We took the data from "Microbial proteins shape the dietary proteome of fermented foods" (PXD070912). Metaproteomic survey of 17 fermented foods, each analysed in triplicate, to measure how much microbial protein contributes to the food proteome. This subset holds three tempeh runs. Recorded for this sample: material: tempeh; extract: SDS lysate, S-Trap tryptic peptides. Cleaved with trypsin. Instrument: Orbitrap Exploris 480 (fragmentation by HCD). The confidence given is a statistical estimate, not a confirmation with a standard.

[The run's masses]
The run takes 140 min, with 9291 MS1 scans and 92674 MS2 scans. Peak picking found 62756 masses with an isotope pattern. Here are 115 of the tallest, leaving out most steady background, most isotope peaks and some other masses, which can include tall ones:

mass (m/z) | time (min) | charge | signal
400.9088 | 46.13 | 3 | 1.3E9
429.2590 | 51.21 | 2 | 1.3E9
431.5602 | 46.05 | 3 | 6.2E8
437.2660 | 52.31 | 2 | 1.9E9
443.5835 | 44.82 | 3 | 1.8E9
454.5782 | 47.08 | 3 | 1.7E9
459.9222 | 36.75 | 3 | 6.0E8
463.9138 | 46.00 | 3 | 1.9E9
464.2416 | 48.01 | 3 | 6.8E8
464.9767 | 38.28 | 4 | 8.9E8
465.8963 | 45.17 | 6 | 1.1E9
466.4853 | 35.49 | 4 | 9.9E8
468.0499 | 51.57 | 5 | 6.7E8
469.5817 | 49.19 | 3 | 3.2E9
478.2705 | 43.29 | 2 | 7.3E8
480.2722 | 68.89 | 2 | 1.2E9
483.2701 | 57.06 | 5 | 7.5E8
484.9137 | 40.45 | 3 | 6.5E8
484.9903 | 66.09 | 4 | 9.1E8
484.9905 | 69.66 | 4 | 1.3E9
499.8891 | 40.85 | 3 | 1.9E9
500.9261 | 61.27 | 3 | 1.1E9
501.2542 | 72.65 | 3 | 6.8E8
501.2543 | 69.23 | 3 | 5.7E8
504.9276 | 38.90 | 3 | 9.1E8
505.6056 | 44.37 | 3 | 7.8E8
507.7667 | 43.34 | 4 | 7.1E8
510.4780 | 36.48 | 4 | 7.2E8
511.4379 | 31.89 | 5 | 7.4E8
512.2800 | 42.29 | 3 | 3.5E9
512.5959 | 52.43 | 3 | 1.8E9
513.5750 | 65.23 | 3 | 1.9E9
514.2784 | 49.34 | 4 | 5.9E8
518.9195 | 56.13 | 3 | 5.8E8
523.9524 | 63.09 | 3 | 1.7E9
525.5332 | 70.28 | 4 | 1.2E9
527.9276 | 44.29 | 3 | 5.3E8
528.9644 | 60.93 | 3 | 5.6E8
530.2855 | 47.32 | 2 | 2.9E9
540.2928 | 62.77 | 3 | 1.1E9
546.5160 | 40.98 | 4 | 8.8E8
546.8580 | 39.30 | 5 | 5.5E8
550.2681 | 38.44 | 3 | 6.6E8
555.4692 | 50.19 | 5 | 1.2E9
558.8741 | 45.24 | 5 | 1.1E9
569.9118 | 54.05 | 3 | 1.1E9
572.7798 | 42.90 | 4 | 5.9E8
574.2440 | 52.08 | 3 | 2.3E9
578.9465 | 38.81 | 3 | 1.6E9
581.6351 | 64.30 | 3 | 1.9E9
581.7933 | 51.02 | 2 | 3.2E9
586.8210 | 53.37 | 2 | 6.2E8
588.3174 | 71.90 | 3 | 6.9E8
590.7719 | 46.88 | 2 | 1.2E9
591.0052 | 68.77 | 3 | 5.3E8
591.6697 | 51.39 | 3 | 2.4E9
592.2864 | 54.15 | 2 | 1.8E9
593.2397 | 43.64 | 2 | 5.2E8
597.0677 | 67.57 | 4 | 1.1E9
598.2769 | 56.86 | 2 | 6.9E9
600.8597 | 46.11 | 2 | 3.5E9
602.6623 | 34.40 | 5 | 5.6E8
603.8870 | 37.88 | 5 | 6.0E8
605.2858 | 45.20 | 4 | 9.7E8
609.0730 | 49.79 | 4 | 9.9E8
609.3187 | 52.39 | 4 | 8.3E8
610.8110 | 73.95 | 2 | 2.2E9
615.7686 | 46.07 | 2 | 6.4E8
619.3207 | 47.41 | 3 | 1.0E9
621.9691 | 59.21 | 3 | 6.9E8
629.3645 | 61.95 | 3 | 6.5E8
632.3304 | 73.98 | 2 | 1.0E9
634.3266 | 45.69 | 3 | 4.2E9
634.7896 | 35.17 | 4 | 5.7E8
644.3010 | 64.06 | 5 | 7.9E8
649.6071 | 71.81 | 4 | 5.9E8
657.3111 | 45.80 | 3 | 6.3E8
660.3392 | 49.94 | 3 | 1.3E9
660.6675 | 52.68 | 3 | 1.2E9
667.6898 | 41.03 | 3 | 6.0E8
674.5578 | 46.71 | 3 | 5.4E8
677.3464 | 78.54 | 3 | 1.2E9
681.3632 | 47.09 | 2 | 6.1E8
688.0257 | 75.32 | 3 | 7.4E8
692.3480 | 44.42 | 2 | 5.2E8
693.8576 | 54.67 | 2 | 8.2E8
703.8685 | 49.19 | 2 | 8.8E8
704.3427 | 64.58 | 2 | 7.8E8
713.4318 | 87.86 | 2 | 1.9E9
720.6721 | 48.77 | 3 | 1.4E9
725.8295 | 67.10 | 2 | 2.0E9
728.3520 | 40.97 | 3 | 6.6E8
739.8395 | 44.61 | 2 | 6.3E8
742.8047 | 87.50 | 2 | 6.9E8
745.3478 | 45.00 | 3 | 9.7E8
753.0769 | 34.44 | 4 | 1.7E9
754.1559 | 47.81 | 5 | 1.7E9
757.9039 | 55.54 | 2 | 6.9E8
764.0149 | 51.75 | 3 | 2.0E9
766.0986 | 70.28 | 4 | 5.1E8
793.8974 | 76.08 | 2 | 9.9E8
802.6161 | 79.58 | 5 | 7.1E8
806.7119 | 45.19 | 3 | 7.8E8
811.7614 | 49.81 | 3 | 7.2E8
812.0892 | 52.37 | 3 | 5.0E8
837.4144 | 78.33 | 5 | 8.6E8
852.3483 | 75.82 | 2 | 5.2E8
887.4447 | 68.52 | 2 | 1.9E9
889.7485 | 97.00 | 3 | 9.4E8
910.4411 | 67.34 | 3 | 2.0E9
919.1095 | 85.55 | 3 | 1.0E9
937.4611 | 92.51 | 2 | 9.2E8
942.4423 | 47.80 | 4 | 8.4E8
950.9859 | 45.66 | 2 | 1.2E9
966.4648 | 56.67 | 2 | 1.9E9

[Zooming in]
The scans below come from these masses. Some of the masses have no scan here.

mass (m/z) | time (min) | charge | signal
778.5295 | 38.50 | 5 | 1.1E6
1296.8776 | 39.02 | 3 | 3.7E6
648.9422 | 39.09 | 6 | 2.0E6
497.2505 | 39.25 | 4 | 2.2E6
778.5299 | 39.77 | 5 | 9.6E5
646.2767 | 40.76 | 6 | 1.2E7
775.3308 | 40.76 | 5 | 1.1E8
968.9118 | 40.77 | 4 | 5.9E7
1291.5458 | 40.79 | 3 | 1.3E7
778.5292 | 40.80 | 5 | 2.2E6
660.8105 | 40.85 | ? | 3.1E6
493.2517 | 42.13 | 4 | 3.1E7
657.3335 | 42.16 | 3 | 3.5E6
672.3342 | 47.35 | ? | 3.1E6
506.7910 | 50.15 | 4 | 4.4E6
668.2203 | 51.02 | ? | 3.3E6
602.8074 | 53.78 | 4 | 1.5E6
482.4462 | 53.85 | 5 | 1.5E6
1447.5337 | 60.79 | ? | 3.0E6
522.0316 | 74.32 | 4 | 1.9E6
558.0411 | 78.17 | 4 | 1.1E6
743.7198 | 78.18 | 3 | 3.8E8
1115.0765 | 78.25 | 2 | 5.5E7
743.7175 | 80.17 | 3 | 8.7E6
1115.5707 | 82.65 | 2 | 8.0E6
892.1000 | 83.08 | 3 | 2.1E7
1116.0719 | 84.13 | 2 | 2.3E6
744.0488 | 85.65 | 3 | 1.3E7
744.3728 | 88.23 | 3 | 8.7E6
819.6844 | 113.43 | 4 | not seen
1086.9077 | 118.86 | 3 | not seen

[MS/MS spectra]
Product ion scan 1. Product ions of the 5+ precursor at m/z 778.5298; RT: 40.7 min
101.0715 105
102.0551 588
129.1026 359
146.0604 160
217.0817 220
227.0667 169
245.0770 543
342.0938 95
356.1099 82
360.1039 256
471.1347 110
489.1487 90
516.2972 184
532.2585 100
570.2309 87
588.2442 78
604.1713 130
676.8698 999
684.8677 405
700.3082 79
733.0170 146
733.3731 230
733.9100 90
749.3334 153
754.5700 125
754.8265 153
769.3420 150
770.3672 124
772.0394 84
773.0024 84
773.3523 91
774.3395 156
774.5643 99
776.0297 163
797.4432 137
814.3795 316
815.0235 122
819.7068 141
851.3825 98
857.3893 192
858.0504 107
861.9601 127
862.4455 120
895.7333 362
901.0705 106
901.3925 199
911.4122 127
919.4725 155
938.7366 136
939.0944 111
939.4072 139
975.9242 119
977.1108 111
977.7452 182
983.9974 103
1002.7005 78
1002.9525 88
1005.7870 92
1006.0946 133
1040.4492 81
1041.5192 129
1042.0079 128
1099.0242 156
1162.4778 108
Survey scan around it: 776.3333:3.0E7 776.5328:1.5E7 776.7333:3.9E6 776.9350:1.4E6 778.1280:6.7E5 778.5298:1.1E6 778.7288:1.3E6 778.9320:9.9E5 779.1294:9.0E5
Putative IDs:
  W[+15.9949]QEQQDEDEDEDEDDEDEQIPSHPPRRPSHGK, probability 0.35
Assignments: y9++ at 516.2972; y12++ at 676.8698; y14++ at 797.4432; y15++ at 861.9601; y16++ at 919.4725; y17++ at 983.9974; y18++ at 1041.5192; y19++ at 1099.0242; y19+++ at 733.0170; y20+++ at 776.0297; y21+++ at 814.3795; y22+++ at 857.3893; y23+++ at 895.7333; y24+++ at 938.7366; b4 at 588.2442; y1-H2O at 129.1026; b4-H2O at 570.2309; internal-DED-H2O at 342.0938; internal-DED at 360.1039; internal-DEDE at 489.1487; immonium Q at 101.0715; immonium E at 102.0551

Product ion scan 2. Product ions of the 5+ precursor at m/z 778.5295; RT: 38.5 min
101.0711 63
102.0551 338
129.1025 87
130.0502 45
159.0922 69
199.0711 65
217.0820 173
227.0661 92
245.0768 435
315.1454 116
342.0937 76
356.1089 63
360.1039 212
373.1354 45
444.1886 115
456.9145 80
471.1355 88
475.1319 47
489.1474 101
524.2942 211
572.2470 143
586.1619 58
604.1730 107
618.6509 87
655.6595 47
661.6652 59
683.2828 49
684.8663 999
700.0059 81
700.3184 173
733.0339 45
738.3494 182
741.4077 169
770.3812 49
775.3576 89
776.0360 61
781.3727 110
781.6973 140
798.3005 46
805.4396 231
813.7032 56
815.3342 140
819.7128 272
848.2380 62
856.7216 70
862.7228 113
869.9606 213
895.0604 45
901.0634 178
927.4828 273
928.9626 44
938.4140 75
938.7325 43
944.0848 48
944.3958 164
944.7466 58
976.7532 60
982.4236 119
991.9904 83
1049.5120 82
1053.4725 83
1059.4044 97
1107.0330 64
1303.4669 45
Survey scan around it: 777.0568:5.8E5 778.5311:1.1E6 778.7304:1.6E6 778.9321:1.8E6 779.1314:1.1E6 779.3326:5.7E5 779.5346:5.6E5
Putative IDs:
  WQEQQDEDEDEDEDDEDEQIPSHP[+15.9949]PRRPSHGK, probability 0.20
  WQEQQDEDEDEDEDDEDEQIPSHPP[+15.9949]RRPSHGK, probability 0.20
  WQEQQDEDEDEDEDDEDEQIPSHPPRRP[+15.9949]SHGK, probability 0.20
  WQEQQDEDEDEDEDDEDEQIPSHPPRRPSH[+15.9949]GK, probability 0.10
Too few site-determining ions to place the modification firmly.
Assignments, taking the likeliest candidate: y9++ at 524.2942; y12++ at 684.8663; y12+++ at 456.9145; y13++ at 741.4077; y14++ at 805.4396; y15++ at 869.9606; y16++ at 927.4828; y16+++ at 618.6509; y17++ at 991.9904; y17+++ at 661.6652; y18++ at 1049.5120; y18+++ at 700.0059; y19++ at 1107.0330; y19+++ at 738.3494; y20+++ at 781.3727; y21+++ at 819.7128; y22+++ at 862.7228; y23+++ at 901.0634; y24+++ at 944.0848; y25+++ at 982.4236; b2 at 315.1454; b3 at 444.1886; b4 at 572.2470; b6 at 815.3342; b8 at 1059.4044; b10 at 1303.4669; y1-H2O at 129.1025; b5-NH3 at 683.2828; b6-NH3 at 798.3005; internal-DE-CO at 217.0820; internal-DE-H2O at 227.0661; internal-DE at 245.0768; internal-DED-H2O at 342.0937; internal-DED at 360.1039; internal-QDE at 373.1354; internal-DEDD at 475.1319; internal-DEDE at 489.1474; immonium Q at 101.0711; immonium E at 102.0551; immonium W at 159.0922

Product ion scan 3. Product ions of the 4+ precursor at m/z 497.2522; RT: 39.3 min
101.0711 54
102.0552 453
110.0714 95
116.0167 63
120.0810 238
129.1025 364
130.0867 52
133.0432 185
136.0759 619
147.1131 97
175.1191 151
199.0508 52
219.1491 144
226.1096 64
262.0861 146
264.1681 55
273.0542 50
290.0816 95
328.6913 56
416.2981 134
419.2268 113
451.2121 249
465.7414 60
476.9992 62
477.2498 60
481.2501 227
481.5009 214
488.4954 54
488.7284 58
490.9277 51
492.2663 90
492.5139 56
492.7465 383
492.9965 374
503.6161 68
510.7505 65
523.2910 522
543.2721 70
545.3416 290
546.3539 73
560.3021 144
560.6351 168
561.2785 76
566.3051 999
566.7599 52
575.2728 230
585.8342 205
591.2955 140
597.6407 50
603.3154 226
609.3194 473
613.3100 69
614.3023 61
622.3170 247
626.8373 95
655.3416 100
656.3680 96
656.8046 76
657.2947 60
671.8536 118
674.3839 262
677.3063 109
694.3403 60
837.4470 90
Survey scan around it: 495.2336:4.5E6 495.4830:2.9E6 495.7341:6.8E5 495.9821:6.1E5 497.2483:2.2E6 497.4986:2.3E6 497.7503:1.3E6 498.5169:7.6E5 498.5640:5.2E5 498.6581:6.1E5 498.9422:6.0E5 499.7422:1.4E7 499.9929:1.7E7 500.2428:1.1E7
Putative IDs:
  RFM[+15.9949]PEKGSAEYEELRK, probability 0.99
Assignments: y1 at 147.1131; y3 at 416.2981; y4 at 545.3416; y5 at 674.3839; y6 at 837.4470; y6++ at 419.2268; y10++ at 591.2955; y11++ at 655.3416; b3 at 451.2121; b3++ at 226.1096; b5 at 677.3063; b9++ at 510.7505; b10++ at 575.2728; b11++ at 656.8046; y1-H2O at 129.1025; y1-NH3 at 130.0867; y4-H2O++ at 264.1681; y5-H2O at 656.3680; y5-H2O++ at 328.6913; b5-CH4SO at 613.3100; b10-NH3++ at 566.7599; precursor-CH4SO++++ at 481.2501; precursor-H2O++++ at 492.7465; precursor-NH3++++ at 492.9965; immonium E at 102.0552; immonium F at 120.0810; immonium Y at 136.0759; precursor-CH4SO++++ 13C at 481.5009

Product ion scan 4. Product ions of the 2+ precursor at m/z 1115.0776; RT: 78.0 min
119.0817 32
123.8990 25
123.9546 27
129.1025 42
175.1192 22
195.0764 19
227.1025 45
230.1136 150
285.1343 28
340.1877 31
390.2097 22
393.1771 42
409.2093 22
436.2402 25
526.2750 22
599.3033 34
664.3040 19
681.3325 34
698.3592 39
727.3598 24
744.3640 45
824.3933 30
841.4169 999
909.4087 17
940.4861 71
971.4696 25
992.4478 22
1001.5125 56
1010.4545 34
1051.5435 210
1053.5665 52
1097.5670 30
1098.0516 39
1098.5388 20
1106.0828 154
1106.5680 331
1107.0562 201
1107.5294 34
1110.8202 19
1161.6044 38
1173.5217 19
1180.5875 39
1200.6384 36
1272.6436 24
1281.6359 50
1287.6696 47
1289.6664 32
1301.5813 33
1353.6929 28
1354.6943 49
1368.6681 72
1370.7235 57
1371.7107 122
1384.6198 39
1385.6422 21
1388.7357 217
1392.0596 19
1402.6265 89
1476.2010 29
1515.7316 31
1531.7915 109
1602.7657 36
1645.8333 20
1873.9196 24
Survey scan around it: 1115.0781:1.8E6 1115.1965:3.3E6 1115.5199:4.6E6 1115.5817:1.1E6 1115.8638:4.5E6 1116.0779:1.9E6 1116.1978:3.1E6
Putative IDs:
  QVKNNNPFSFLVPPQESQR, probability 0.99
Assignments: y1 at 175.1192; y3 at 390.2097; y6 at 744.3640; y7 at 841.4169; y8 at 940.4861; y9 at 1053.5665; y10 at 1200.6384; y11 at 1287.6696; y13 at 1531.7915; y14 at 1645.8333; y16 at 1873.9196; y17++ at 1001.5125; b6 at 698.3592; b11 at 1289.6664; b12 at 1388.7357; y7-NH3 at 824.3933; b6-NH3 at 681.3325; b11-NH3 at 1272.6436; b12-H2O at 1370.7235; b12-NH3 at 1371.7107; precursor-NH3++ at 1106.5680
Probably co-isolated: TQYPSSGSHDQLTPELSFSTEPNLQYTSTK (3+), giving b2 at 230.1136; b3 at 393.1771; y4 at 436.2402; y5 at 599.3033; y6 at 727.3598; y9 at 1051.5435; y10 at 1180.5875; y11 at 1281.6359; b12 at 1301.5813; y12 at 1368.6681; b13 at 1402.6265; y13 at 1515.7316; y14 at 1602.7657

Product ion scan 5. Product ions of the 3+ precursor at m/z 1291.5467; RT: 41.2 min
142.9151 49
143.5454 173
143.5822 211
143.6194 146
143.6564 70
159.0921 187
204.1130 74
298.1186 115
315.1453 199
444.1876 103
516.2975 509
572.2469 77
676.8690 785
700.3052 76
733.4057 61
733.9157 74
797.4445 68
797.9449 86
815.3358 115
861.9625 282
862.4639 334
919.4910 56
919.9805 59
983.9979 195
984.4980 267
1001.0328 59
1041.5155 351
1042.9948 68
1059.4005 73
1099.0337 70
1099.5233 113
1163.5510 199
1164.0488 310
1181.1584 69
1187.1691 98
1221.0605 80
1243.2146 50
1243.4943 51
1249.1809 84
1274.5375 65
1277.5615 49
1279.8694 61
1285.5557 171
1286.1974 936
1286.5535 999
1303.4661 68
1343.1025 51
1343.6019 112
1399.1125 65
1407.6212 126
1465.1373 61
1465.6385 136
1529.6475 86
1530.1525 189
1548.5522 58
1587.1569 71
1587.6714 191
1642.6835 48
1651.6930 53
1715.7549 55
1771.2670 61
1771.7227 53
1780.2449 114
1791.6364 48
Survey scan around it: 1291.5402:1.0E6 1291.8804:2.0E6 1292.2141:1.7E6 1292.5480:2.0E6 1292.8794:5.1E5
Putative IDs:
  WQEQQDEDEDEDEDDEDEQIPSHPPRRPSHGK, probability 0.99
Assignments: y9++ at 516.2975; y12++ at 676.8690; y13++ at 733.4057; y14++ at 797.4445; y15++ at 861.9625; y16++ at 919.4910; y17++ at 983.9979; y18++ at 1041.5155; y19++ at 1099.0337; y20++ at 1163.5510; y21++ at 1221.0605; y22++ at 1285.5557; y23++ at 1343.1025; y24++ at 1407.6212; y25++ at 1465.1373; y26++ at 1529.6475; y27++ at 1587.1569; b2 at 315.1453; b3 at 444.1876; b4 at 572.2469; b5 at 700.3052; b6 at 815.3358; b8 at 1059.4005; b10 at 1303.4661; b14 at 1791.6364; y24-NH3++ at 1399.1125; y28-NH3++ at 1642.6835; b2-NH3 at 298.1186; immonium W at 159.0921; y14++ 13C at 797.9449; y15++ 13C at 862.4639; y17++ 13C at 984.4980; y20++ 13C at 1164.0488; y23++ 13C at 1343.6019; y25++ 13C at 1465.6385; y26++ 13C at 1530.1525; y27++ 13C at 1587.6714

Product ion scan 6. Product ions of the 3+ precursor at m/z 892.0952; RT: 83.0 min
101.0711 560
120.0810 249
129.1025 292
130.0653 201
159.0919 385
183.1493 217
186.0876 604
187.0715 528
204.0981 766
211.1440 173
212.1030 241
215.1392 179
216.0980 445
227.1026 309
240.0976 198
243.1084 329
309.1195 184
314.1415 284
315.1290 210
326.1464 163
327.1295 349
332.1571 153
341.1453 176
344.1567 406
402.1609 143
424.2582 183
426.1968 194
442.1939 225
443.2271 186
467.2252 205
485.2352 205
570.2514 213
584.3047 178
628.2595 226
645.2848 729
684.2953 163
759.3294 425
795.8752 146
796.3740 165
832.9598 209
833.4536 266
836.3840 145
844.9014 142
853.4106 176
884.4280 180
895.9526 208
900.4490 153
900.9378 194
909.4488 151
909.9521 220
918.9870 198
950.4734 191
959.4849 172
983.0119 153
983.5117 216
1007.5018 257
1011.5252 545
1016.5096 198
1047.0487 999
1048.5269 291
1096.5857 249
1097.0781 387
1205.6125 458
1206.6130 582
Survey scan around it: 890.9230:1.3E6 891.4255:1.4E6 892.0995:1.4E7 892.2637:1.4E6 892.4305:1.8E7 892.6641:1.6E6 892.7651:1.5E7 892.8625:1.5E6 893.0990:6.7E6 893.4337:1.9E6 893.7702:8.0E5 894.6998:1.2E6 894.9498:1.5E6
Putative IDs: no confident match

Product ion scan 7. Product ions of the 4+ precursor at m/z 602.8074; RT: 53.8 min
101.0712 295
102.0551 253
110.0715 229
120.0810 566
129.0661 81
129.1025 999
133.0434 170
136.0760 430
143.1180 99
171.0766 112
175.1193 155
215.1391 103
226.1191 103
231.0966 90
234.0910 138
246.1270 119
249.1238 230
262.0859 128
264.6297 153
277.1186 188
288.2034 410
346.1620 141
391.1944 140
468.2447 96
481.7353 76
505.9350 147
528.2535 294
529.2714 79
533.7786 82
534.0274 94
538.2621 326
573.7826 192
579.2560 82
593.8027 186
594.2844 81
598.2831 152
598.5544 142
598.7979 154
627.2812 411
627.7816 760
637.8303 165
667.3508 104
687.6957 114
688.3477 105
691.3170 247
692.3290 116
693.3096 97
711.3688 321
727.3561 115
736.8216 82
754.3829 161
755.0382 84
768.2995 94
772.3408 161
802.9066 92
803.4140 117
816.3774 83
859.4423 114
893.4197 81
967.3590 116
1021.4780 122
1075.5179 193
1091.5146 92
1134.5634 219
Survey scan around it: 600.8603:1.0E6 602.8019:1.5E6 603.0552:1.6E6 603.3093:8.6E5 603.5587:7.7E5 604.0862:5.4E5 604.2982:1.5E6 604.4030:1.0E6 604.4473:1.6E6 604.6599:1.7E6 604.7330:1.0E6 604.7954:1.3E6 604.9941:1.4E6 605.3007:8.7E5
Putative IDs:
  FEAPRYEAGIKAPSSIYHSER, probability 0.99
Assignments: y1 at 175.1193; y3 at 391.1944; y4 at 528.2535; y4++ at 264.6297; y5 at 691.3170; y5++ at 346.1620; y9 at 1075.5179; y9++ at 538.2621; y10++ at 573.7826; y11++ at 637.8303; y14+++ at 505.9350; y18+++ at 687.6957; y19+++ at 711.3688; y19++++ at 533.7786; y20+++ at 754.3829; b2 at 277.1186; b7 at 893.4197; b9 at 1021.4780; b10 at 1134.5634; b12++ at 667.3508; b15++ at 802.9066; b16++ at 859.4423; a2 at 249.1238; precursor-NH3++++ at 598.5544; internal-AG-CO at 101.0712; internal-AG at 129.0661; immonium E at 102.0551; immonium H at 110.0715; immonium F at 120.0810; immonium Y at 136.0760; y19++++ 13C at 534.0274; b15++ 13C at 803.4140

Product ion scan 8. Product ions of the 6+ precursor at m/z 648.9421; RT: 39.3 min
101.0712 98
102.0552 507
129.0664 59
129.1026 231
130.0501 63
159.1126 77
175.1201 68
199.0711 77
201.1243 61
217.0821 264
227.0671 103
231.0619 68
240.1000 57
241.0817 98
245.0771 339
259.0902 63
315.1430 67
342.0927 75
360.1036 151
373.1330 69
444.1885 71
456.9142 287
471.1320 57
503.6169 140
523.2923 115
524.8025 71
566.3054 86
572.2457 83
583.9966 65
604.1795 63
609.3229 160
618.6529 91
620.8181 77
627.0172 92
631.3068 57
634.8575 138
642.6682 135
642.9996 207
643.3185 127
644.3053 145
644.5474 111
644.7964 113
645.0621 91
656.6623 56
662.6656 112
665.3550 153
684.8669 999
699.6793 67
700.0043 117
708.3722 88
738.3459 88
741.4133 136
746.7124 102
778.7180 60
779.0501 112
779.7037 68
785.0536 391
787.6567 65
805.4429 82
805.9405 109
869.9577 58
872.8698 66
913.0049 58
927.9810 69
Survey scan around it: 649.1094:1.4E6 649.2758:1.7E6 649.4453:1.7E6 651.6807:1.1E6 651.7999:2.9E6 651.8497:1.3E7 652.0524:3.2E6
Putative IDs:
  WQEQQDEDEDEDEDDEDEQIP[+15.9949]SHPPRRPSHGK, probability 0.05
  WQEQQDEDEDEDEDDEDEQIPSHP[+15.9949]PRRPSHGK, probability 0.05
  WQEQQDEDEDEDEDDEDEQIPSHPP[+15.9949]RRPSHGK, probability 0.05
  WQEQQDEDEDEDEDDEDEQIPSHPPRRP[+15.9949]SHGK, probability 0.05
Too few site-determining ions to place the modification firmly.
Assignments, taking the likeliest candidate: y12++ at 684.8669; y12+++ at 456.9142; y13++ at 741.4133; y14++ at 805.4429; y15++ at 869.9577; y16+++ at 618.6529; y18+++ at 700.0043; y19+++ at 738.3459; b2 at 315.1430; b3 at 444.1885; b4 at 572.2457; y1-H2O at 129.1026; internal-DED-H2O at 342.0927; internal-DED at 360.1036; internal-QDE at 373.1330; immonium Q at 101.0712; immonium E at 102.0552; y14++ 13C at 805.9405

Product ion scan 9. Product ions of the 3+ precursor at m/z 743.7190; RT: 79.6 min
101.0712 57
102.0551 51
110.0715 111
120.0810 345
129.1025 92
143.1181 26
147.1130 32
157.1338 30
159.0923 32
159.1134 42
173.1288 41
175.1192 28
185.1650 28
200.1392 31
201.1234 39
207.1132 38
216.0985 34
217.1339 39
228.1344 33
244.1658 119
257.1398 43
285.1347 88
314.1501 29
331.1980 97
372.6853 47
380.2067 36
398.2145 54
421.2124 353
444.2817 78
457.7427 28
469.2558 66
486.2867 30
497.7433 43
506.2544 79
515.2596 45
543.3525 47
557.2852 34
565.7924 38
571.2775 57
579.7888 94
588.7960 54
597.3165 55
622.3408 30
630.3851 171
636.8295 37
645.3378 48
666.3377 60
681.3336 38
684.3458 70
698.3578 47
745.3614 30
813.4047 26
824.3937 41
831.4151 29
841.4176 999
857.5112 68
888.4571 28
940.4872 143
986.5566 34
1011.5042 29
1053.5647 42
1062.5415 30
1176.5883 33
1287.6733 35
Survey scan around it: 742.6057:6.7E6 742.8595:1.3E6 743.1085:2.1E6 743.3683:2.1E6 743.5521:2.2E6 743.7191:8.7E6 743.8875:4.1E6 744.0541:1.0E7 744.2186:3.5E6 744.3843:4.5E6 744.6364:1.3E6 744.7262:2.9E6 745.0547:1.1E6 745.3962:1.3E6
Same neutral mass as scan 4, in a different charge state, but 2 min later. Recurring here: scan 4's b6, y1, y7, y8, y9 and y11.
Putative IDs:
  QVKNNNPFSFLVPPQESQR, probability 0.99
Assignments: y1 at 175.1192; y6++ at 372.6853; y7 at 841.4176; y7++ at 421.2124; y8 at 940.4872; y9 at 1053.5647; y11 at 1287.6733; b2 at 228.1344; b6 at 698.3578; b7++ at 398.2145; b9++ at 515.2596; b10 at 1176.5883; b10++ at 588.7960; b11++ at 645.3378; y7-NH3 at 824.3937; b6-NH3 at 681.3336; b9-H2O at 1011.5042; b9-H2O++ at 506.2544; b10-H2O++ at 579.7888; b11-NH3++ at 636.8295; a1 at 101.0712; a2 at 200.1392; internal-SQ at 216.0985; immonium E at 102.0551; immonium F at 120.0810

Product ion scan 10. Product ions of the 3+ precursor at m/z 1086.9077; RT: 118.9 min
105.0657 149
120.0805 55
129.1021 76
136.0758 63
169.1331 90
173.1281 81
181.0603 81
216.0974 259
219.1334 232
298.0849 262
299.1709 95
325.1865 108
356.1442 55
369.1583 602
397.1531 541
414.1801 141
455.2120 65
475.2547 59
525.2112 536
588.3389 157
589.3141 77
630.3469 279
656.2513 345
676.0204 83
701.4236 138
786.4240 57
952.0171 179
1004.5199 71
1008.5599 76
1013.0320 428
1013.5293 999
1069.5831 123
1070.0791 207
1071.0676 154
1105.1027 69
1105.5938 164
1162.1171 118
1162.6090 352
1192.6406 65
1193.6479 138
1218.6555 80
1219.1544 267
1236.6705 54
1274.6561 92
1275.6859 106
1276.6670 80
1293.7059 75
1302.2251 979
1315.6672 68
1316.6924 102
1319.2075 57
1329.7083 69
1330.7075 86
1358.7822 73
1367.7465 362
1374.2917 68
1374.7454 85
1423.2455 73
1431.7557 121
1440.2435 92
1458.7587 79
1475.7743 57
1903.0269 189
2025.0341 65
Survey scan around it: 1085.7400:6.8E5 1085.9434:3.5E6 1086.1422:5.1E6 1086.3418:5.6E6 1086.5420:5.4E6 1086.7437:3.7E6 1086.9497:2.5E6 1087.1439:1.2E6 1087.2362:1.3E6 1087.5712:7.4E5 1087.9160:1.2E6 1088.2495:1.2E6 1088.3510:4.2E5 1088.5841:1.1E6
Putative IDs:
  C[+39.9949]GPVQMPYTLLLPSSKEGLTFRGIPNSISI, probability 0.40
Assignments: y2 at 219.1334; y6 at 630.3469; y18 at 1903.0269; y18++ at 952.0171; y19++ at 1008.5599; y24++ at 1302.2251; y25++ at 1367.7465; b3 at 298.0849; b4 at 397.1531; b5 at 525.2112; b6 at 656.2513; y24-NH3++ at 1293.7059; a4 at 369.1583; internal-PVQ at 325.1865; internal-PYTL at 475.2547; internal-PYTLL at 588.3389; internal-PYTLLL at 701.4236; immonium F at 120.0805; immonium Y at 136.0758

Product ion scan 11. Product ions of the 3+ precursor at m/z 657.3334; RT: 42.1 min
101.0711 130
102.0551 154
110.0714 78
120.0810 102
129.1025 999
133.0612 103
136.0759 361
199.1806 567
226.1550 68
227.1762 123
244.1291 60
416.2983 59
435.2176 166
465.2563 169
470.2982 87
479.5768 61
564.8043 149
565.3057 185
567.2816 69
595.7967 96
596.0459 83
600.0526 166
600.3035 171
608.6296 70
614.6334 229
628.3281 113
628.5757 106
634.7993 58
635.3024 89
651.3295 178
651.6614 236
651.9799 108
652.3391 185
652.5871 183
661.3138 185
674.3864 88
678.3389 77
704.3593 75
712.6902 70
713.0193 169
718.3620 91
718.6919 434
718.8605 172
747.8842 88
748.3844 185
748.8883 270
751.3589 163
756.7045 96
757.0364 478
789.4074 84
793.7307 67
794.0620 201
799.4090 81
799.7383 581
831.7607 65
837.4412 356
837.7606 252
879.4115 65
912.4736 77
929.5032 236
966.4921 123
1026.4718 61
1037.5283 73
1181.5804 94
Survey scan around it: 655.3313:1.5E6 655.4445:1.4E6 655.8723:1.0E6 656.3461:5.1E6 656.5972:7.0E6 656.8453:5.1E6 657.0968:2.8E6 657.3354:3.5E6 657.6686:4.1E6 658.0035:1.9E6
Relative to scan 3, the neutral mass is about 16.00 Da lighter. Shared peaks include scan 3's y3, y5 and y6. Shifted by that mass: that scan's b3 to 435.2176, b5 to 661.3138.
Putative IDs:
  RFMPEKGSAEYEELRK, probability 0.99
Assignments: y3 at 416.2983; y5 at 674.3864; y6 at 837.4412; y7 at 966.4921; y8 at 1037.5283; y10 at 1181.5804; b3 at 435.2176; b5 at 661.3138; b6 at 789.4074; y1-H2O at 129.1025; precursor-H2O+++ at 651.3295; precursor-NH3+++ at 651.6614; immonium E at 102.0551; immonium F at 120.0810; immonium Y at 136.0759

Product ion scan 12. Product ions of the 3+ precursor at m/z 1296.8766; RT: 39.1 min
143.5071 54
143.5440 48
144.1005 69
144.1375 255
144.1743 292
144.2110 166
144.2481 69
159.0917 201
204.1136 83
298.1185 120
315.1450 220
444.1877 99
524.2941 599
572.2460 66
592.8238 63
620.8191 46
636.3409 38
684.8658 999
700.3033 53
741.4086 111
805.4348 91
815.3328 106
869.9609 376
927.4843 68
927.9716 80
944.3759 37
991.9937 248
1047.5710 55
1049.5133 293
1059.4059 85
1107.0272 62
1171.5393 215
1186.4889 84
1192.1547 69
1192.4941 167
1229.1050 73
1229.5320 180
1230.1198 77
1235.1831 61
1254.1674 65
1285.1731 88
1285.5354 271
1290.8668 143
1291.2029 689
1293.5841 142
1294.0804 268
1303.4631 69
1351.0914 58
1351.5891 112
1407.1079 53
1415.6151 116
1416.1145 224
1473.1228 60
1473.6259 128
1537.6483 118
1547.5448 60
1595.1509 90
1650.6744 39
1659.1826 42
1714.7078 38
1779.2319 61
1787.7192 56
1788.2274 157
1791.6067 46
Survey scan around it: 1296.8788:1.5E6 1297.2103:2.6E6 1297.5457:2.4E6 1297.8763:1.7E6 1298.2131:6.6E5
Putative IDs:
  WQEQQDEDEDEDEDDEDEQIPSHPP[+15.9949]RRPSHGK, probability 0.20
  WQEQQDEDEDEDEDDEDEQIPSHP[+15.9949]PRRPSHGK, probability 0.20
  WQEQQDEDEDEDEDDEDEQIPSHPPRRP[+15.9949]SHGK, probability 0.20
  WQEQQDEDEDEDEDDEDEQIPSHPPRRPSH[+15.9949]GK, probability 0.10
Too few site-determining ions to place the modification firmly.
Assignments, taking the likeliest candidate: y9 at 1047.5710; y9++ at 524.2941; y10++ at 592.8238; y11++ at 636.3409; y12++ at 684.8658; y13++ at 741.4086; y14++ at 805.4348; y15++ at 869.9609; y16++ at 927.4843; y17++ at 991.9937; y18++ at 1049.5133; y19++ at 1107.0272; y20++ at 1171.5393; y22++ at 1293.5841; y23++ at 1351.0914; y24++ at 1415.6151; y25++ at 1473.1228; y26++ at 1537.6483; y27++ at 1595.1509; y28++ at 1659.1826; y30++ at 1787.7192; y30+++ at 1192.1547; b2 at 315.1450; b3 at 444.1877; b4 at 572.2460; b5 at 700.3033; b6 at 815.3328; b7 at 944.3759; b8 at 1059.4059; b10 at 1303.4631; b12 at 1547.5448; b14 at 1791.6067; y24-NH3++ at 1407.1079; y28-NH3++ at 1650.6744; y29-NH3++ at 1714.7078; y30-NH3++ at 1779.2319; b2-NH3 at 298.1185; precursor-H2O+++ at 1290.8668; precursor-NH3+++ at 1291.2029; immonium W at 159.0917; y30+++ 13C at 1192.4941; y22++ 13C at 1294.0804; y23++ 13C at 1351.5891; y24++ 13C at 1416.1145; y25++ 13C at 1473.6259; y30++ 13C at 1788.2274

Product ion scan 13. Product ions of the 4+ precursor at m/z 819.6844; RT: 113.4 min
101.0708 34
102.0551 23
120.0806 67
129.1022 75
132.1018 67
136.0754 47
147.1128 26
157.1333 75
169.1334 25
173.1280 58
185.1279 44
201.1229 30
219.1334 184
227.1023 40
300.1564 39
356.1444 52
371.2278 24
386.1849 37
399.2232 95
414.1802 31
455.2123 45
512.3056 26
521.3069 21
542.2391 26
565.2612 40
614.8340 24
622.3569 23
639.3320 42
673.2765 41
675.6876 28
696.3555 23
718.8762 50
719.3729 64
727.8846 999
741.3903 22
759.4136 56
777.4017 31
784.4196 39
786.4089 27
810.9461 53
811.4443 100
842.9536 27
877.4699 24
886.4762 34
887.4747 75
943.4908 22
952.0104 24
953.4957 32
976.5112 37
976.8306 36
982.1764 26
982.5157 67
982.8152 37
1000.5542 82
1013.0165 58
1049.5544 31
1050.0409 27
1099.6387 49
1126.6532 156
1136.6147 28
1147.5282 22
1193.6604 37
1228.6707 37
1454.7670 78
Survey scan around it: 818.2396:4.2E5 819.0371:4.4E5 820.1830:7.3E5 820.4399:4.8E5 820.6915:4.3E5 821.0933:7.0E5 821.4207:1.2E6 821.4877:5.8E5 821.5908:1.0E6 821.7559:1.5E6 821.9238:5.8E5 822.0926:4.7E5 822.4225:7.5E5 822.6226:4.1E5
Putative IDs:
  C[+57.0215]GPVQMPYTLLLPSSKEGLTFRGIPNSISI, probability 0.90
Assignments: y1 at 132.1018; y2 at 219.1334; y18++ at 952.0104; b4 at 414.1802; b5 at 542.2391; b6 at 673.2765; b10 at 1147.5282; b27+++ at 982.1764; y2-H2O at 201.1229; a4 at 386.1849; immonium Q at 101.0708; immonium E at 102.0551; immonium F at 120.0806; immonium Y at 136.0754; b27+++ 13C at 982.5157

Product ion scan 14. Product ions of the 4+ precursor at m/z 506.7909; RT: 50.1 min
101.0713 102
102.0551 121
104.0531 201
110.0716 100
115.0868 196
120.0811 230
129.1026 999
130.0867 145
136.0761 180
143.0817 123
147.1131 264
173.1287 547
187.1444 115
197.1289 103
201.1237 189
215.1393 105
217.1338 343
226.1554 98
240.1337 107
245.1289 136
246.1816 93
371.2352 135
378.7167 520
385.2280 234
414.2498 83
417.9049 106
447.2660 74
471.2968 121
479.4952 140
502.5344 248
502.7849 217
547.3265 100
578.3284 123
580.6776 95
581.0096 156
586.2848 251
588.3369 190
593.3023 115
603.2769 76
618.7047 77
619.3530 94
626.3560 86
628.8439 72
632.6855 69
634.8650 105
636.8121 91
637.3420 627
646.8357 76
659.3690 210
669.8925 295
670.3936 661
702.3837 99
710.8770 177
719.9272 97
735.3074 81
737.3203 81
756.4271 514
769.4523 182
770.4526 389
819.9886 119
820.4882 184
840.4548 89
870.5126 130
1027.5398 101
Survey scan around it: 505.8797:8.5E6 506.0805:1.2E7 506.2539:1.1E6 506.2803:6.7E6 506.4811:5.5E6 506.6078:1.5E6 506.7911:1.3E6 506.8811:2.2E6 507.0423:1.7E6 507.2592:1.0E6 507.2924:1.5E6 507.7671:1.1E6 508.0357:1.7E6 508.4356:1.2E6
Putative IDs:
  KGLKDNIEEKLPAGEGVVK, probability 0.99
Assignments: y1 at 147.1131; y2 at 246.1816; y3++ at 173.1287; y6 at 588.3369; y7 at 659.3690; y8 at 756.4271; y8++ at 378.7167; y18+++ at 632.6855; b7 at 769.4523; b7++ at 385.2280; b9 at 1027.5398; b10++ at 578.3284; b11++ at 634.8650; b16++ at 840.4548; y1-H2O at 129.1026; y1-NH3 at 130.0867; b11-NH3++ at 626.3560; precursor-NH3++++ at 502.5344; immonium E at 102.0551; precursor-NH3++++ 13C at 502.7849

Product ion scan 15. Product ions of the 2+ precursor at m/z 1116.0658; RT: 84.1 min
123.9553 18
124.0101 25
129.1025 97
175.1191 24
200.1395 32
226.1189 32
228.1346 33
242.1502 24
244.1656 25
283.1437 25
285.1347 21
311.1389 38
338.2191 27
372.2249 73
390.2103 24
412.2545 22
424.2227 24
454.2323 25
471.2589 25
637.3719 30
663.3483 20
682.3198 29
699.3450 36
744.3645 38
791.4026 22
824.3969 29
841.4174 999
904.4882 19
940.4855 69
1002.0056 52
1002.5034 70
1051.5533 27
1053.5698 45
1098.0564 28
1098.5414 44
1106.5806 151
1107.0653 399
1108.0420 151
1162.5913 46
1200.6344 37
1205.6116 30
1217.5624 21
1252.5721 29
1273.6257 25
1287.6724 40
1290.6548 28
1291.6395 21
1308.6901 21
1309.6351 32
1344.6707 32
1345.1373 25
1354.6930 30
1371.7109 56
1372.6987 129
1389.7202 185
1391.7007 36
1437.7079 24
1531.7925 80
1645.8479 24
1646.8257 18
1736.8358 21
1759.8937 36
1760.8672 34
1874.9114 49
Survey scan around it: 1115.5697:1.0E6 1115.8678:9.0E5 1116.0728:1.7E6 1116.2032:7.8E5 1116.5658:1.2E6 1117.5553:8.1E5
Putative IDs:
  QVKN[+0.9840]NNPFSFLVPPQESQR at M+1, probability 0.85
Assignments: y1 at 175.1191; y3 at 390.2103; y6 at 744.3645; y7 at 841.4174; y8 at 940.4855; y9 at 1053.5698; y10 at 1200.6344; y11 at 1287.6724; y13 at 1531.7925; y14 at 1645.8479; y15 at 1759.8937; y16 at 1874.9114; y17++ at 1002.0056; b2 at 228.1346; b4 at 471.2589; b6 at 699.3450; b11 at 1290.6548; b12 at 1389.7202; y7-NH3 at 824.3969; b3-H2O at 338.2191; b4-NH3 at 454.2323; b6-NH3 at 682.3198; b11-NH3 at 1273.6257; b12-H2O at 1371.7109; b12-NH3 at 1372.6987; a2 at 200.1395; precursor-NH3++ at 1107.0653; internal-PQ at 226.1189; y17++ 13C at 1002.5034

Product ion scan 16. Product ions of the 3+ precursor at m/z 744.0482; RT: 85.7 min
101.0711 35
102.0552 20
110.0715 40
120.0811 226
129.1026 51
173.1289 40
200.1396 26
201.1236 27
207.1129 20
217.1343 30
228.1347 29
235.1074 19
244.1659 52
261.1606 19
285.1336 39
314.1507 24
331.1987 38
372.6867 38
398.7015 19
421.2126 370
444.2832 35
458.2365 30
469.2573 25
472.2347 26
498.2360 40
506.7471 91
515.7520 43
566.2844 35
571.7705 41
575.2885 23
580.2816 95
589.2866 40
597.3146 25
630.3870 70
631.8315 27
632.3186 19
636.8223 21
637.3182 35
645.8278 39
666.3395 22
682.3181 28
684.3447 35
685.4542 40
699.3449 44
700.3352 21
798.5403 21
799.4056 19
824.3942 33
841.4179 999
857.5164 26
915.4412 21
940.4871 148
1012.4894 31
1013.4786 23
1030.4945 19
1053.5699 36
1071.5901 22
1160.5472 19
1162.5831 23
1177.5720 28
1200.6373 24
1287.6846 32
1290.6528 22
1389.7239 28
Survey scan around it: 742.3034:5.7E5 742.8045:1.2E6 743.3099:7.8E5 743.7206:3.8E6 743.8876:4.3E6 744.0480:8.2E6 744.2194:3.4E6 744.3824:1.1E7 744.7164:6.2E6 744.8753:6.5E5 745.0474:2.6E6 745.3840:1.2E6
Putative IDs:
  QVKN[+0.9840]NNPFSFLVPPQESQR, probability 0.35
  QVKNNN[+0.9840]PFSFLVPPQESQR, probability 0.35
  QVKNN[+0.9840]NPFSFLVPPQESQR, probability 0.30
Too few site-determining ions to place the modification firmly.
Assignments, taking the likeliest candidate: y6++ at 372.6867; y7 at 841.4179; y7++ at 421.2126; y8 at 940.4871; y9 at 1053.5699; y10 at 1200.6373; y11 at 1287.6846; b2 at 228.1347; b6 at 699.3449; b7++ at 398.7015; b8++ at 472.2347; b9 at 1030.4945; b9++ at 515.7520; b10 at 1177.5720; b10++ at 589.2866; b11 at 1290.6528; b11++ at 645.8278; b12 at 1389.7239; y7-NH3 at 824.3942; b6-NH3 at 682.3181; b9-H2O at 1012.4894; b9-NH3 at 1013.4786; b9-H2O++ at 506.7471; b10-NH3 at 1160.5472; b10-H2O++ at 580.2816; b11-H2O++ at 636.8223; b11-NH3++ at 637.3182; a1 at 101.0711; a2 at 200.1396; internal-FS-CO at 207.1129; internal-FS at 235.1074; internal-FL at 261.1606; immonium E at 102.0552; immonium F at 120.0811

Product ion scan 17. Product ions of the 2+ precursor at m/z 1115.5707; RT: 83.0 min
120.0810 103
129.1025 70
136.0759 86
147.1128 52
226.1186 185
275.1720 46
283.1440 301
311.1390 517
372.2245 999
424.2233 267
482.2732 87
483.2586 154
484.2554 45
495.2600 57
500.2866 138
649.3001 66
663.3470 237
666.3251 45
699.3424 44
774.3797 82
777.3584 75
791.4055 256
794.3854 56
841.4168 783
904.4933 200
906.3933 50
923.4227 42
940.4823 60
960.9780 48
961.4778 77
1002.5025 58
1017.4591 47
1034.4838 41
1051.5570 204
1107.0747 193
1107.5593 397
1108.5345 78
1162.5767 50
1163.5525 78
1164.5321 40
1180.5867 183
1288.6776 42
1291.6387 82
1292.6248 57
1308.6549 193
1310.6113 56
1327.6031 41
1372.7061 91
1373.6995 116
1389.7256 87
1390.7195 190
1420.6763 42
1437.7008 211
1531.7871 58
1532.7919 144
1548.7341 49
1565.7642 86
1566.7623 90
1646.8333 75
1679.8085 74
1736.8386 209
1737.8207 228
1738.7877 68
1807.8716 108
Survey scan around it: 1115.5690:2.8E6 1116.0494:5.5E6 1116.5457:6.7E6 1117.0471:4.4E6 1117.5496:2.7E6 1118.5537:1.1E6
Putative IDs:
  QVKNNN[+0.9840]PFSFLVPPQESQR, probability 0.25
  QVKN[+0.9840]NNPFSFLVPPQESQR, probability 0.15
  QVKNN[+0.9840]NPFSFLVPPQESQR, probability 0.10
Too few site-determining ions to place the modification firmly.
Assignments, taking the likeliest candidate: y7 at 841.4168; y8 at 940.4823; y13 at 1531.7871; y14 at 1646.8333; y18++ at 1051.5570; b6 at 699.3424; b12 at 1389.7256; b12-NH3 at 1372.7061; precursor-NH3++ at 1107.0747; immonium F at 120.0810; b12-NH3 13C at 1373.6995

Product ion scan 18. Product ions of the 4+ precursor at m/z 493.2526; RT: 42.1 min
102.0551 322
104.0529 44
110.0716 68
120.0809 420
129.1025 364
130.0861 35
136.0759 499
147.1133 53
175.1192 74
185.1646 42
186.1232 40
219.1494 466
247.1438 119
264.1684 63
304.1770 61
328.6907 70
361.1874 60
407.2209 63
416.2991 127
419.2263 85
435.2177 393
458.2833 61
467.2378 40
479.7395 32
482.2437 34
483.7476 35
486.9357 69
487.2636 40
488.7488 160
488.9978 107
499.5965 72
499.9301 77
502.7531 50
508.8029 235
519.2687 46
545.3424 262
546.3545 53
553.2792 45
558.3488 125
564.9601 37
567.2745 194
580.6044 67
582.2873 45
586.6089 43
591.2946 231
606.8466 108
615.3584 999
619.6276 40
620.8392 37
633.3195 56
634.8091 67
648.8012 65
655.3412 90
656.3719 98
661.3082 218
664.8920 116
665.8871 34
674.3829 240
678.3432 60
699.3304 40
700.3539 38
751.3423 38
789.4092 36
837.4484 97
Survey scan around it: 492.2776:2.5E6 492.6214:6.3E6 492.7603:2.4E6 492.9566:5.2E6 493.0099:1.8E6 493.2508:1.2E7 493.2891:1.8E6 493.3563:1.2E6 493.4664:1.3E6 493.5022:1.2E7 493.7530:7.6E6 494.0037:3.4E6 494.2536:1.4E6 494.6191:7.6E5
The same neutral mass as scan 11, at another charge and at about the same time. The peaks in common include scan 11's b3, b5, b6, y3, y5 and y6.
Putative IDs:
  RFMPEKGSAEYEELRK, probability 0.99
Assignments: y1 at 147.1133; y3 at 416.2991; y4 at 545.3424; y5 at 674.3829; y6 at 837.4484; y6++ at 419.2263; y7++ at 483.7476; y8++ at 519.2687; y10++ at 591.2946; y11++ at 655.3412; b2 at 304.1770; b3 at 435.2177; b5 at 661.3082; b6 at 789.4092; b8++ at 467.2378; b9++ at 502.7531; b10++ at 567.2745; b11++ at 648.8012; y1-H2O at 129.1025; y1-NH3 at 130.0861; y4-H2O++ at 264.1684; y5-H2O at 656.3719; y5-H2O++ at 328.6907; y10-H2O++ at 582.2873; a3 at 407.2209; a5 at 633.3195; precursor-H2O++++ at 488.7488; precursor-NH3++++ at 488.9978; internal-KG at 186.1232; immonium E at 102.0551; immonium M at 104.0529; immonium F at 120.0809; immonium Y at 136.0759

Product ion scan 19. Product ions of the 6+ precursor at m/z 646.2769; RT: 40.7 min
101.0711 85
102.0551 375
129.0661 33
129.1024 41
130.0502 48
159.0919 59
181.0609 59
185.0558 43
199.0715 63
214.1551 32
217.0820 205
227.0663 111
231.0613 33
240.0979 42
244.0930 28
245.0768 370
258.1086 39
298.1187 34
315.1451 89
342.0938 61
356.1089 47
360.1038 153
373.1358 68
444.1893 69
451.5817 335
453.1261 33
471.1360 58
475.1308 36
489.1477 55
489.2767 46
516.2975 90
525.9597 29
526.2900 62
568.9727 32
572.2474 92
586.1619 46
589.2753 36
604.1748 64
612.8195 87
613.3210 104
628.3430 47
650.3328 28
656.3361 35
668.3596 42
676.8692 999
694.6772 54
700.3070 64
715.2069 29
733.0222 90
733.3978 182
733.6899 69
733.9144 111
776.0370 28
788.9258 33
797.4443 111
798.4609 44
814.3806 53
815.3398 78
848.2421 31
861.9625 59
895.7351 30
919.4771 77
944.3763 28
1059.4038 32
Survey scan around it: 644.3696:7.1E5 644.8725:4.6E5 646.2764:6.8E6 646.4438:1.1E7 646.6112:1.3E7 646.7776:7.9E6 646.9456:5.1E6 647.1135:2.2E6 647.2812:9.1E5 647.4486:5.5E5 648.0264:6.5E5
Same neutral mass as scan 5, in a different charge state and at about the same time. Shared peaks include scan 5's b5, b6, b8, y9++, y12++, y14++, y15++ and y16++.
Putative IDs:
  WQEQQDEDEDEDEDDEDEQIPSHPPRRPSHGK, probability 0.99
Assignments: y9++ at 516.2975; y11++ at 628.3430; y12++ at 676.8692; y12+++ at 451.5817; y13+++ at 489.2767; y14++ at 797.4443; y15++ at 861.9625; y16++ at 919.4771; y16+++ at 613.3210; y17+++ at 656.3361; y18+++ at 694.6772; y19+++ at 733.0222; y20+++ at 776.0370; y21+++ at 814.3806; y23+++ at 895.7351; b2 at 315.1451; b3 at 444.1893; b4 at 572.2474; b5 at 700.3070; b6 at 815.3398; b7 at 944.3763; b8 at 1059.4038; y1-H2O at 129.1024; y12-NH3++ at 668.3596; y14-NH3++ at 788.9258; b2-NH3 at 298.1187; internal-DE-CO at 217.0820; internal-DE-H2O at 227.0663; internal-DD at 231.0613; internal-QE-H2O at 240.0979; internal-QD at 244.0930; internal-DE at 245.0768; internal-QE at 258.1086; internal-DED-H2O at 342.0938; internal-DED at 360.1038; internal-QDE at 373.1358; internal-DEDD at 475.1308; internal-DEDE at 489.1477; immonium Q at 101.0711; immonium E at 102.0551; immonium W at 159.0919

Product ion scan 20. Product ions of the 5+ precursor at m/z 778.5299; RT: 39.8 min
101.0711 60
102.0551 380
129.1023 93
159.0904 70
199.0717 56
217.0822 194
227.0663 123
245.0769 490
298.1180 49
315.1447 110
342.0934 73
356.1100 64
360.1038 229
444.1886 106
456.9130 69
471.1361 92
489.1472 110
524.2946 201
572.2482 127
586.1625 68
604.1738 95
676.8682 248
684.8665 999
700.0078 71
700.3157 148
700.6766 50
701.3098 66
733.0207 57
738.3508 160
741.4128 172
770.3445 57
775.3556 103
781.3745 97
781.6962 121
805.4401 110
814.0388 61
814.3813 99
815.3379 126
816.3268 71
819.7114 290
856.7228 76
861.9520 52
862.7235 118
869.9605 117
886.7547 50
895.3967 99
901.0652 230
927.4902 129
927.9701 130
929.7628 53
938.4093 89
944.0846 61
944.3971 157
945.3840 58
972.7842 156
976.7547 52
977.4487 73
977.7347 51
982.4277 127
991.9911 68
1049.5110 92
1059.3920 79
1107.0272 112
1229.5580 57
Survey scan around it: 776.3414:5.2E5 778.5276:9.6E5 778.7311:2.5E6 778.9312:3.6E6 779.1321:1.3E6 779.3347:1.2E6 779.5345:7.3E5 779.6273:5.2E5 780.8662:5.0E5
Putative IDs:
  WQEQQDEDEDEDEDDEDEQIPSHP[+15.9949]PRRPSHGK, probability 0.20
  WQEQQDEDEDEDEDDEDEQIPSHPP[+15.9949]RRPSHGK, probability 0.20
  WQEQQDEDEDEDEDDEDEQIPSHPPRRP[+15.9949]SHGK, probability 0.20
  WQEQQDEDEDEDEDDEDEQIPSHPPRRPSH[+15.9949]GK, probability 0.10
Too few site-determining ions to place the modification firmly.
Assignments, taking the likeliest candidate: y9++ at 524.2946; y12++ at 684.8665; y12+++ at 456.9130; y13++ at 741.4128; y14++ at 805.4401; y15++ at 869.9605; y16++ at 927.4902; y17++ at 991.9911; y18++ at 1049.5110; y18+++ at 700.0078; y19++ at 1107.0272; y19+++ at 738.3508; y20+++ at 781.3745; y21+++ at 819.7114; y22+++ at 862.7235; y23+++ at 901.0652; y24+++ at 944.0846; y25+++ at 982.4277; b2 at 315.1447; b3 at 444.1886; b4 at 572.2482; b5 at 700.3157; b6 at 815.3379; b8 at 1059.3920; y1-H2O at 129.1023; b2-NH3 at 298.1180; internal-DE-CO at 217.0822; internal-DE-H2O at 227.0663; internal-DE at 245.0769; internal-DED-H2O at 342.0934; internal-DED at 360.1038; internal-DEDE at 489.1472; immonium Q at 101.0711; immonium E at 102.0551; immonium W at 159.0904

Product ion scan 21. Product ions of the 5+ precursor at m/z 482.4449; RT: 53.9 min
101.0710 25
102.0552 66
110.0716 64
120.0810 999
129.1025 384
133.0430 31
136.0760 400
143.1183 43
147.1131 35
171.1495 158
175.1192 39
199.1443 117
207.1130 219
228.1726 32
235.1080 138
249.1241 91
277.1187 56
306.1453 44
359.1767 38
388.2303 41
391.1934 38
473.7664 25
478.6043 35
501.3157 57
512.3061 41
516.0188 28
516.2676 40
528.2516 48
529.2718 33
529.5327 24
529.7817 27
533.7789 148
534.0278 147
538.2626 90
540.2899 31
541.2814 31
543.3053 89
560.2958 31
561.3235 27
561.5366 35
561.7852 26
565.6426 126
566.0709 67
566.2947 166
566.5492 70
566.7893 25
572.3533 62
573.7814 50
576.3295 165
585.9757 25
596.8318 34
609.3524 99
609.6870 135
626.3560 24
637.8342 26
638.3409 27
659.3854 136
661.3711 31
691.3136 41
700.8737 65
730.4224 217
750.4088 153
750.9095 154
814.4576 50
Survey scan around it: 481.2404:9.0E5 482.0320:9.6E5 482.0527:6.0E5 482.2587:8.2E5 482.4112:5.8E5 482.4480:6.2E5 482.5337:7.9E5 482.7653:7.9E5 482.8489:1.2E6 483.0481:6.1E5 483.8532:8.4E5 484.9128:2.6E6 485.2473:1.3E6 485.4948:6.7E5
The same neutral mass as scan 7, at another charge and at about the same time. Shared peaks include scan 7's b2, y1, y3, y4, y5, y9++, y10++ and y11++.
Putative IDs:
  FEAPRYEAGIKAPSSIYHSER, probability 0.90
Assignments: y1 at 175.1192; y3 at 391.1934; y4 at 528.2516; y5 at 691.3136; y9++ at 538.2626; y9+++ at 359.1767; y10++ at 573.7814; y11++ at 637.8342; b2 at 277.1187; a2 at 249.1241; immonium E at 102.0552; immonium H at 110.0716; immonium F at 120.0810; immonium Y at 136.0760; y11++ 13C at 638.3409

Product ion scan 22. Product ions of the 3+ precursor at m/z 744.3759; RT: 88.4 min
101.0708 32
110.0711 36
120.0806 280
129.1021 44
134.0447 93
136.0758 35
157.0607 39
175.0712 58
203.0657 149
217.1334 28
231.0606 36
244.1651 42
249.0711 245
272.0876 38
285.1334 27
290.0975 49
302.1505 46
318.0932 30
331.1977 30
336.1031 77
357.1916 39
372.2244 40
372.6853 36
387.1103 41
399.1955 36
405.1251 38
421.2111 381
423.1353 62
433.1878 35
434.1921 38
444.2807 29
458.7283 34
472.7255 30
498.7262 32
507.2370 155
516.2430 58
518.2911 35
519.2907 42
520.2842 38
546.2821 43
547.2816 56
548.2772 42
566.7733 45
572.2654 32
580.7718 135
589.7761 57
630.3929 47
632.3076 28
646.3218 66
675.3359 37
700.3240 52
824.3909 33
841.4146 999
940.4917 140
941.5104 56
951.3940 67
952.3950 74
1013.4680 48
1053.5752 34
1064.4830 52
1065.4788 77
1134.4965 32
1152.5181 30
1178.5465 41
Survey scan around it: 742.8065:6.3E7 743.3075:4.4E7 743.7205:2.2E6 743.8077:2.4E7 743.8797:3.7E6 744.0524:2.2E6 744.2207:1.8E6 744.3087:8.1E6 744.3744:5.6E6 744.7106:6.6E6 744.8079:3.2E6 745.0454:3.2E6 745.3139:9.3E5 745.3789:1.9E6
Putative IDs:
  QVKNN[+0.9840]N[+0.9840]PFSFLVPPQESQR, probability 0.20
  QVKN[+0.9840]NN[+0.9840]PFSFLVPPQESQR, probability 0.15
  Q[+0.9840]VKNNN[+0.9840]PFSFLVPPQESQR, probability 0.15
  Q[+0.9840]VKNN[+0.9840]NPFSFLVPPQESQR, probability 0.15
Too few site-determining ions to place the modification firmly.
Assignments, taking the likeliest candidate: y6++ at 372.6853; y7 at 841.4146; y7++ at 421.2111; y8 at 940.4917; y9 at 1053.5752; b6 at 700.3240; b7++ at 399.1955; b8++ at 472.7255; b9++ at 516.2430; b10 at 1178.5465; b10++ at 589.7761; b11++ at 646.3218; y7-NH3 at 824.3909; b9-H2O at 1013.4680; b9-H2O++ at 507.2370; b10-H2O++ at 580.7718; a1 at 101.0708; internal-N[+0.9840]N[+0.9840]-CO at 203.0657; internal-N[+0.9840]N[+0.9840] at 231.0606; immonium F at 120.0806

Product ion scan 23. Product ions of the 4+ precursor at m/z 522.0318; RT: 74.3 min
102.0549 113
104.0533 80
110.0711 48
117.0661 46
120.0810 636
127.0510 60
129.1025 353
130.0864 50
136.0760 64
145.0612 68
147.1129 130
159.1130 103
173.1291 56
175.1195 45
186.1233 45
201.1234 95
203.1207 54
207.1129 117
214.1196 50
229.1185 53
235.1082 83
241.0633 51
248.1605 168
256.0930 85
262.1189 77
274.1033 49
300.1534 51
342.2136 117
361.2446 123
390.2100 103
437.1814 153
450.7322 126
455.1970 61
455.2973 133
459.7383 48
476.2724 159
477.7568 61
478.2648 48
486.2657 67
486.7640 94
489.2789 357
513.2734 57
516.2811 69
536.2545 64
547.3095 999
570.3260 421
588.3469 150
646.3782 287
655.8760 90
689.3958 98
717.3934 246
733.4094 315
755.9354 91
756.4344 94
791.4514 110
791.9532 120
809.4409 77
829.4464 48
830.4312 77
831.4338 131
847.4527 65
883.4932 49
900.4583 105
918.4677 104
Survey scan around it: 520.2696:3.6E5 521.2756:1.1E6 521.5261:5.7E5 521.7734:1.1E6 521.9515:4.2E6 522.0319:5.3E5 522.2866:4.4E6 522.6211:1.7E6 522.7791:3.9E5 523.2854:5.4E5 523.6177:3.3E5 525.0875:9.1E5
Putative IDs:
  GSEVMASIGEKLGSAAHTLVK, probability 0.90
Assignments: y1 at 147.1129; y9 at 883.4932; y13++ at 655.8760; y15++ at 755.9354; y16++ at 791.4514; b2 at 145.0612; b3 at 274.1033; y1-H2O at 129.1025; y1-NH3 at 130.0864; b2-H2O at 127.0510; b3-H2O at 256.0930; a2 at 117.0661; immonium E at 102.0549; immonium M at 104.0533; immonium H at 110.0711; y15++ 13C at 756.4344; y16++ 13C at 791.9532
Probably co-isolated: KNVLDFNSVADLTK (3+), giving y2 at 248.1605; b3 at 342.2136; y3 at 361.2446; b4 at 455.2973; y4 at 476.2724; y5 at 547.3095; b5 at 570.3260; y6 at 646.3782; b6 at 717.3934; y7 at 733.4094; b7 at 831.4338; y8 at 847.4527; b8 at 918.4677

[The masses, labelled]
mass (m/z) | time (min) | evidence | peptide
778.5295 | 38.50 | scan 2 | WQEQQDEDEDEDEDDEDEQIPSHP[+15.9949]PRRPSHGK (only a guess)
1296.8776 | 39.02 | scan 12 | WQEQQDEDEDEDEDDEDEQIPSHPP[+15.9949]RRPSHGK (only a guess)
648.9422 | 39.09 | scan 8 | WQEQQDEDEDEDEDDEDEQIP[+15.9949]SHPPRRPSHGK (only a guess)
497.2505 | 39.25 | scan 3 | RFM[+15.9949]PEKGSAEYEELRK
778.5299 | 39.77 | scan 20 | WQEQQDEDEDEDEDDEDEQIPSHP[+15.9949]PRRPSHGK (only a guess)
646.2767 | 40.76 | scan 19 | WQEQQDEDEDEDEDDEDEQIPSHPPRRPSHGK
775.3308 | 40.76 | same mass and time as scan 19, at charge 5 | WQEQQDEDEDEDEDDEDEQIPSHPPRRPSHGK
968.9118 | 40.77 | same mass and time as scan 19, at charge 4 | WQEQQDEDEDEDEDDEDEQIPSHPPRRPSHGK
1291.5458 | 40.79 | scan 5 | WQEQQDEDEDEDEDDEDEQIPSHPPRRPSHGK
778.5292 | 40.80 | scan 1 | W[+15.9949]QEQQDEDEDEDEDDEDEQIPSHPPRRPSHGK (only a guess)
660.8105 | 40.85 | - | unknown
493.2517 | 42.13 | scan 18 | RFMPEKGSAEYEELRK
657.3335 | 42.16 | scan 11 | RFMPEKGSAEYEELRK
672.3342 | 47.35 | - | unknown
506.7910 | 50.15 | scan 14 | KGLKDNIEEKLPAGEGVVK
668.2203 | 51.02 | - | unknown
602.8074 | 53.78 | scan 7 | FEAPRYEAGIKAPSSIYHSER
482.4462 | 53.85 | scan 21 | FEAPRYEAGIKAPSSIYHSER
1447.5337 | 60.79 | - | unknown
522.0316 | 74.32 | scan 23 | GSEVMASIGEKLGSAAHTLVK
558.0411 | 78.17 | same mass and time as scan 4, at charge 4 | QVKNNNPFSFLVPPQESQR
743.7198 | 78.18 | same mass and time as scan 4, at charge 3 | QVKNNNPFSFLVPPQESQR
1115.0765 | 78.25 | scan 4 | QVKNNNPFSFLVPPQESQR
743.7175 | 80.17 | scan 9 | QVKNNNPFSFLVPPQESQR
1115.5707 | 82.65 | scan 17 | QVKNNN[+0.9840]PFSFLVPPQESQR (only a guess)
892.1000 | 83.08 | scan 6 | unknown
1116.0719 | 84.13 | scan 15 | QVKN[+0.9840]NNPFSFLVPPQESQR at M+1
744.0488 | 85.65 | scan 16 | QVKN[+0.9840]NNPFSFLVPPQESQR (site uncertain)
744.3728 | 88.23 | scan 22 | QVKNN[+0.9840]N[+0.9840]PFSFLVPPQESQR (only a guess)
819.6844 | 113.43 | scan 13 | C[+57.0215]GPVQMPYTLLLPSSKEGLTFRGIPNSISI
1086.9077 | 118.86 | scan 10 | C[+39.9949]GPVQMPYTLLLPSSKEGLTFRGIPNSISI (only a guess)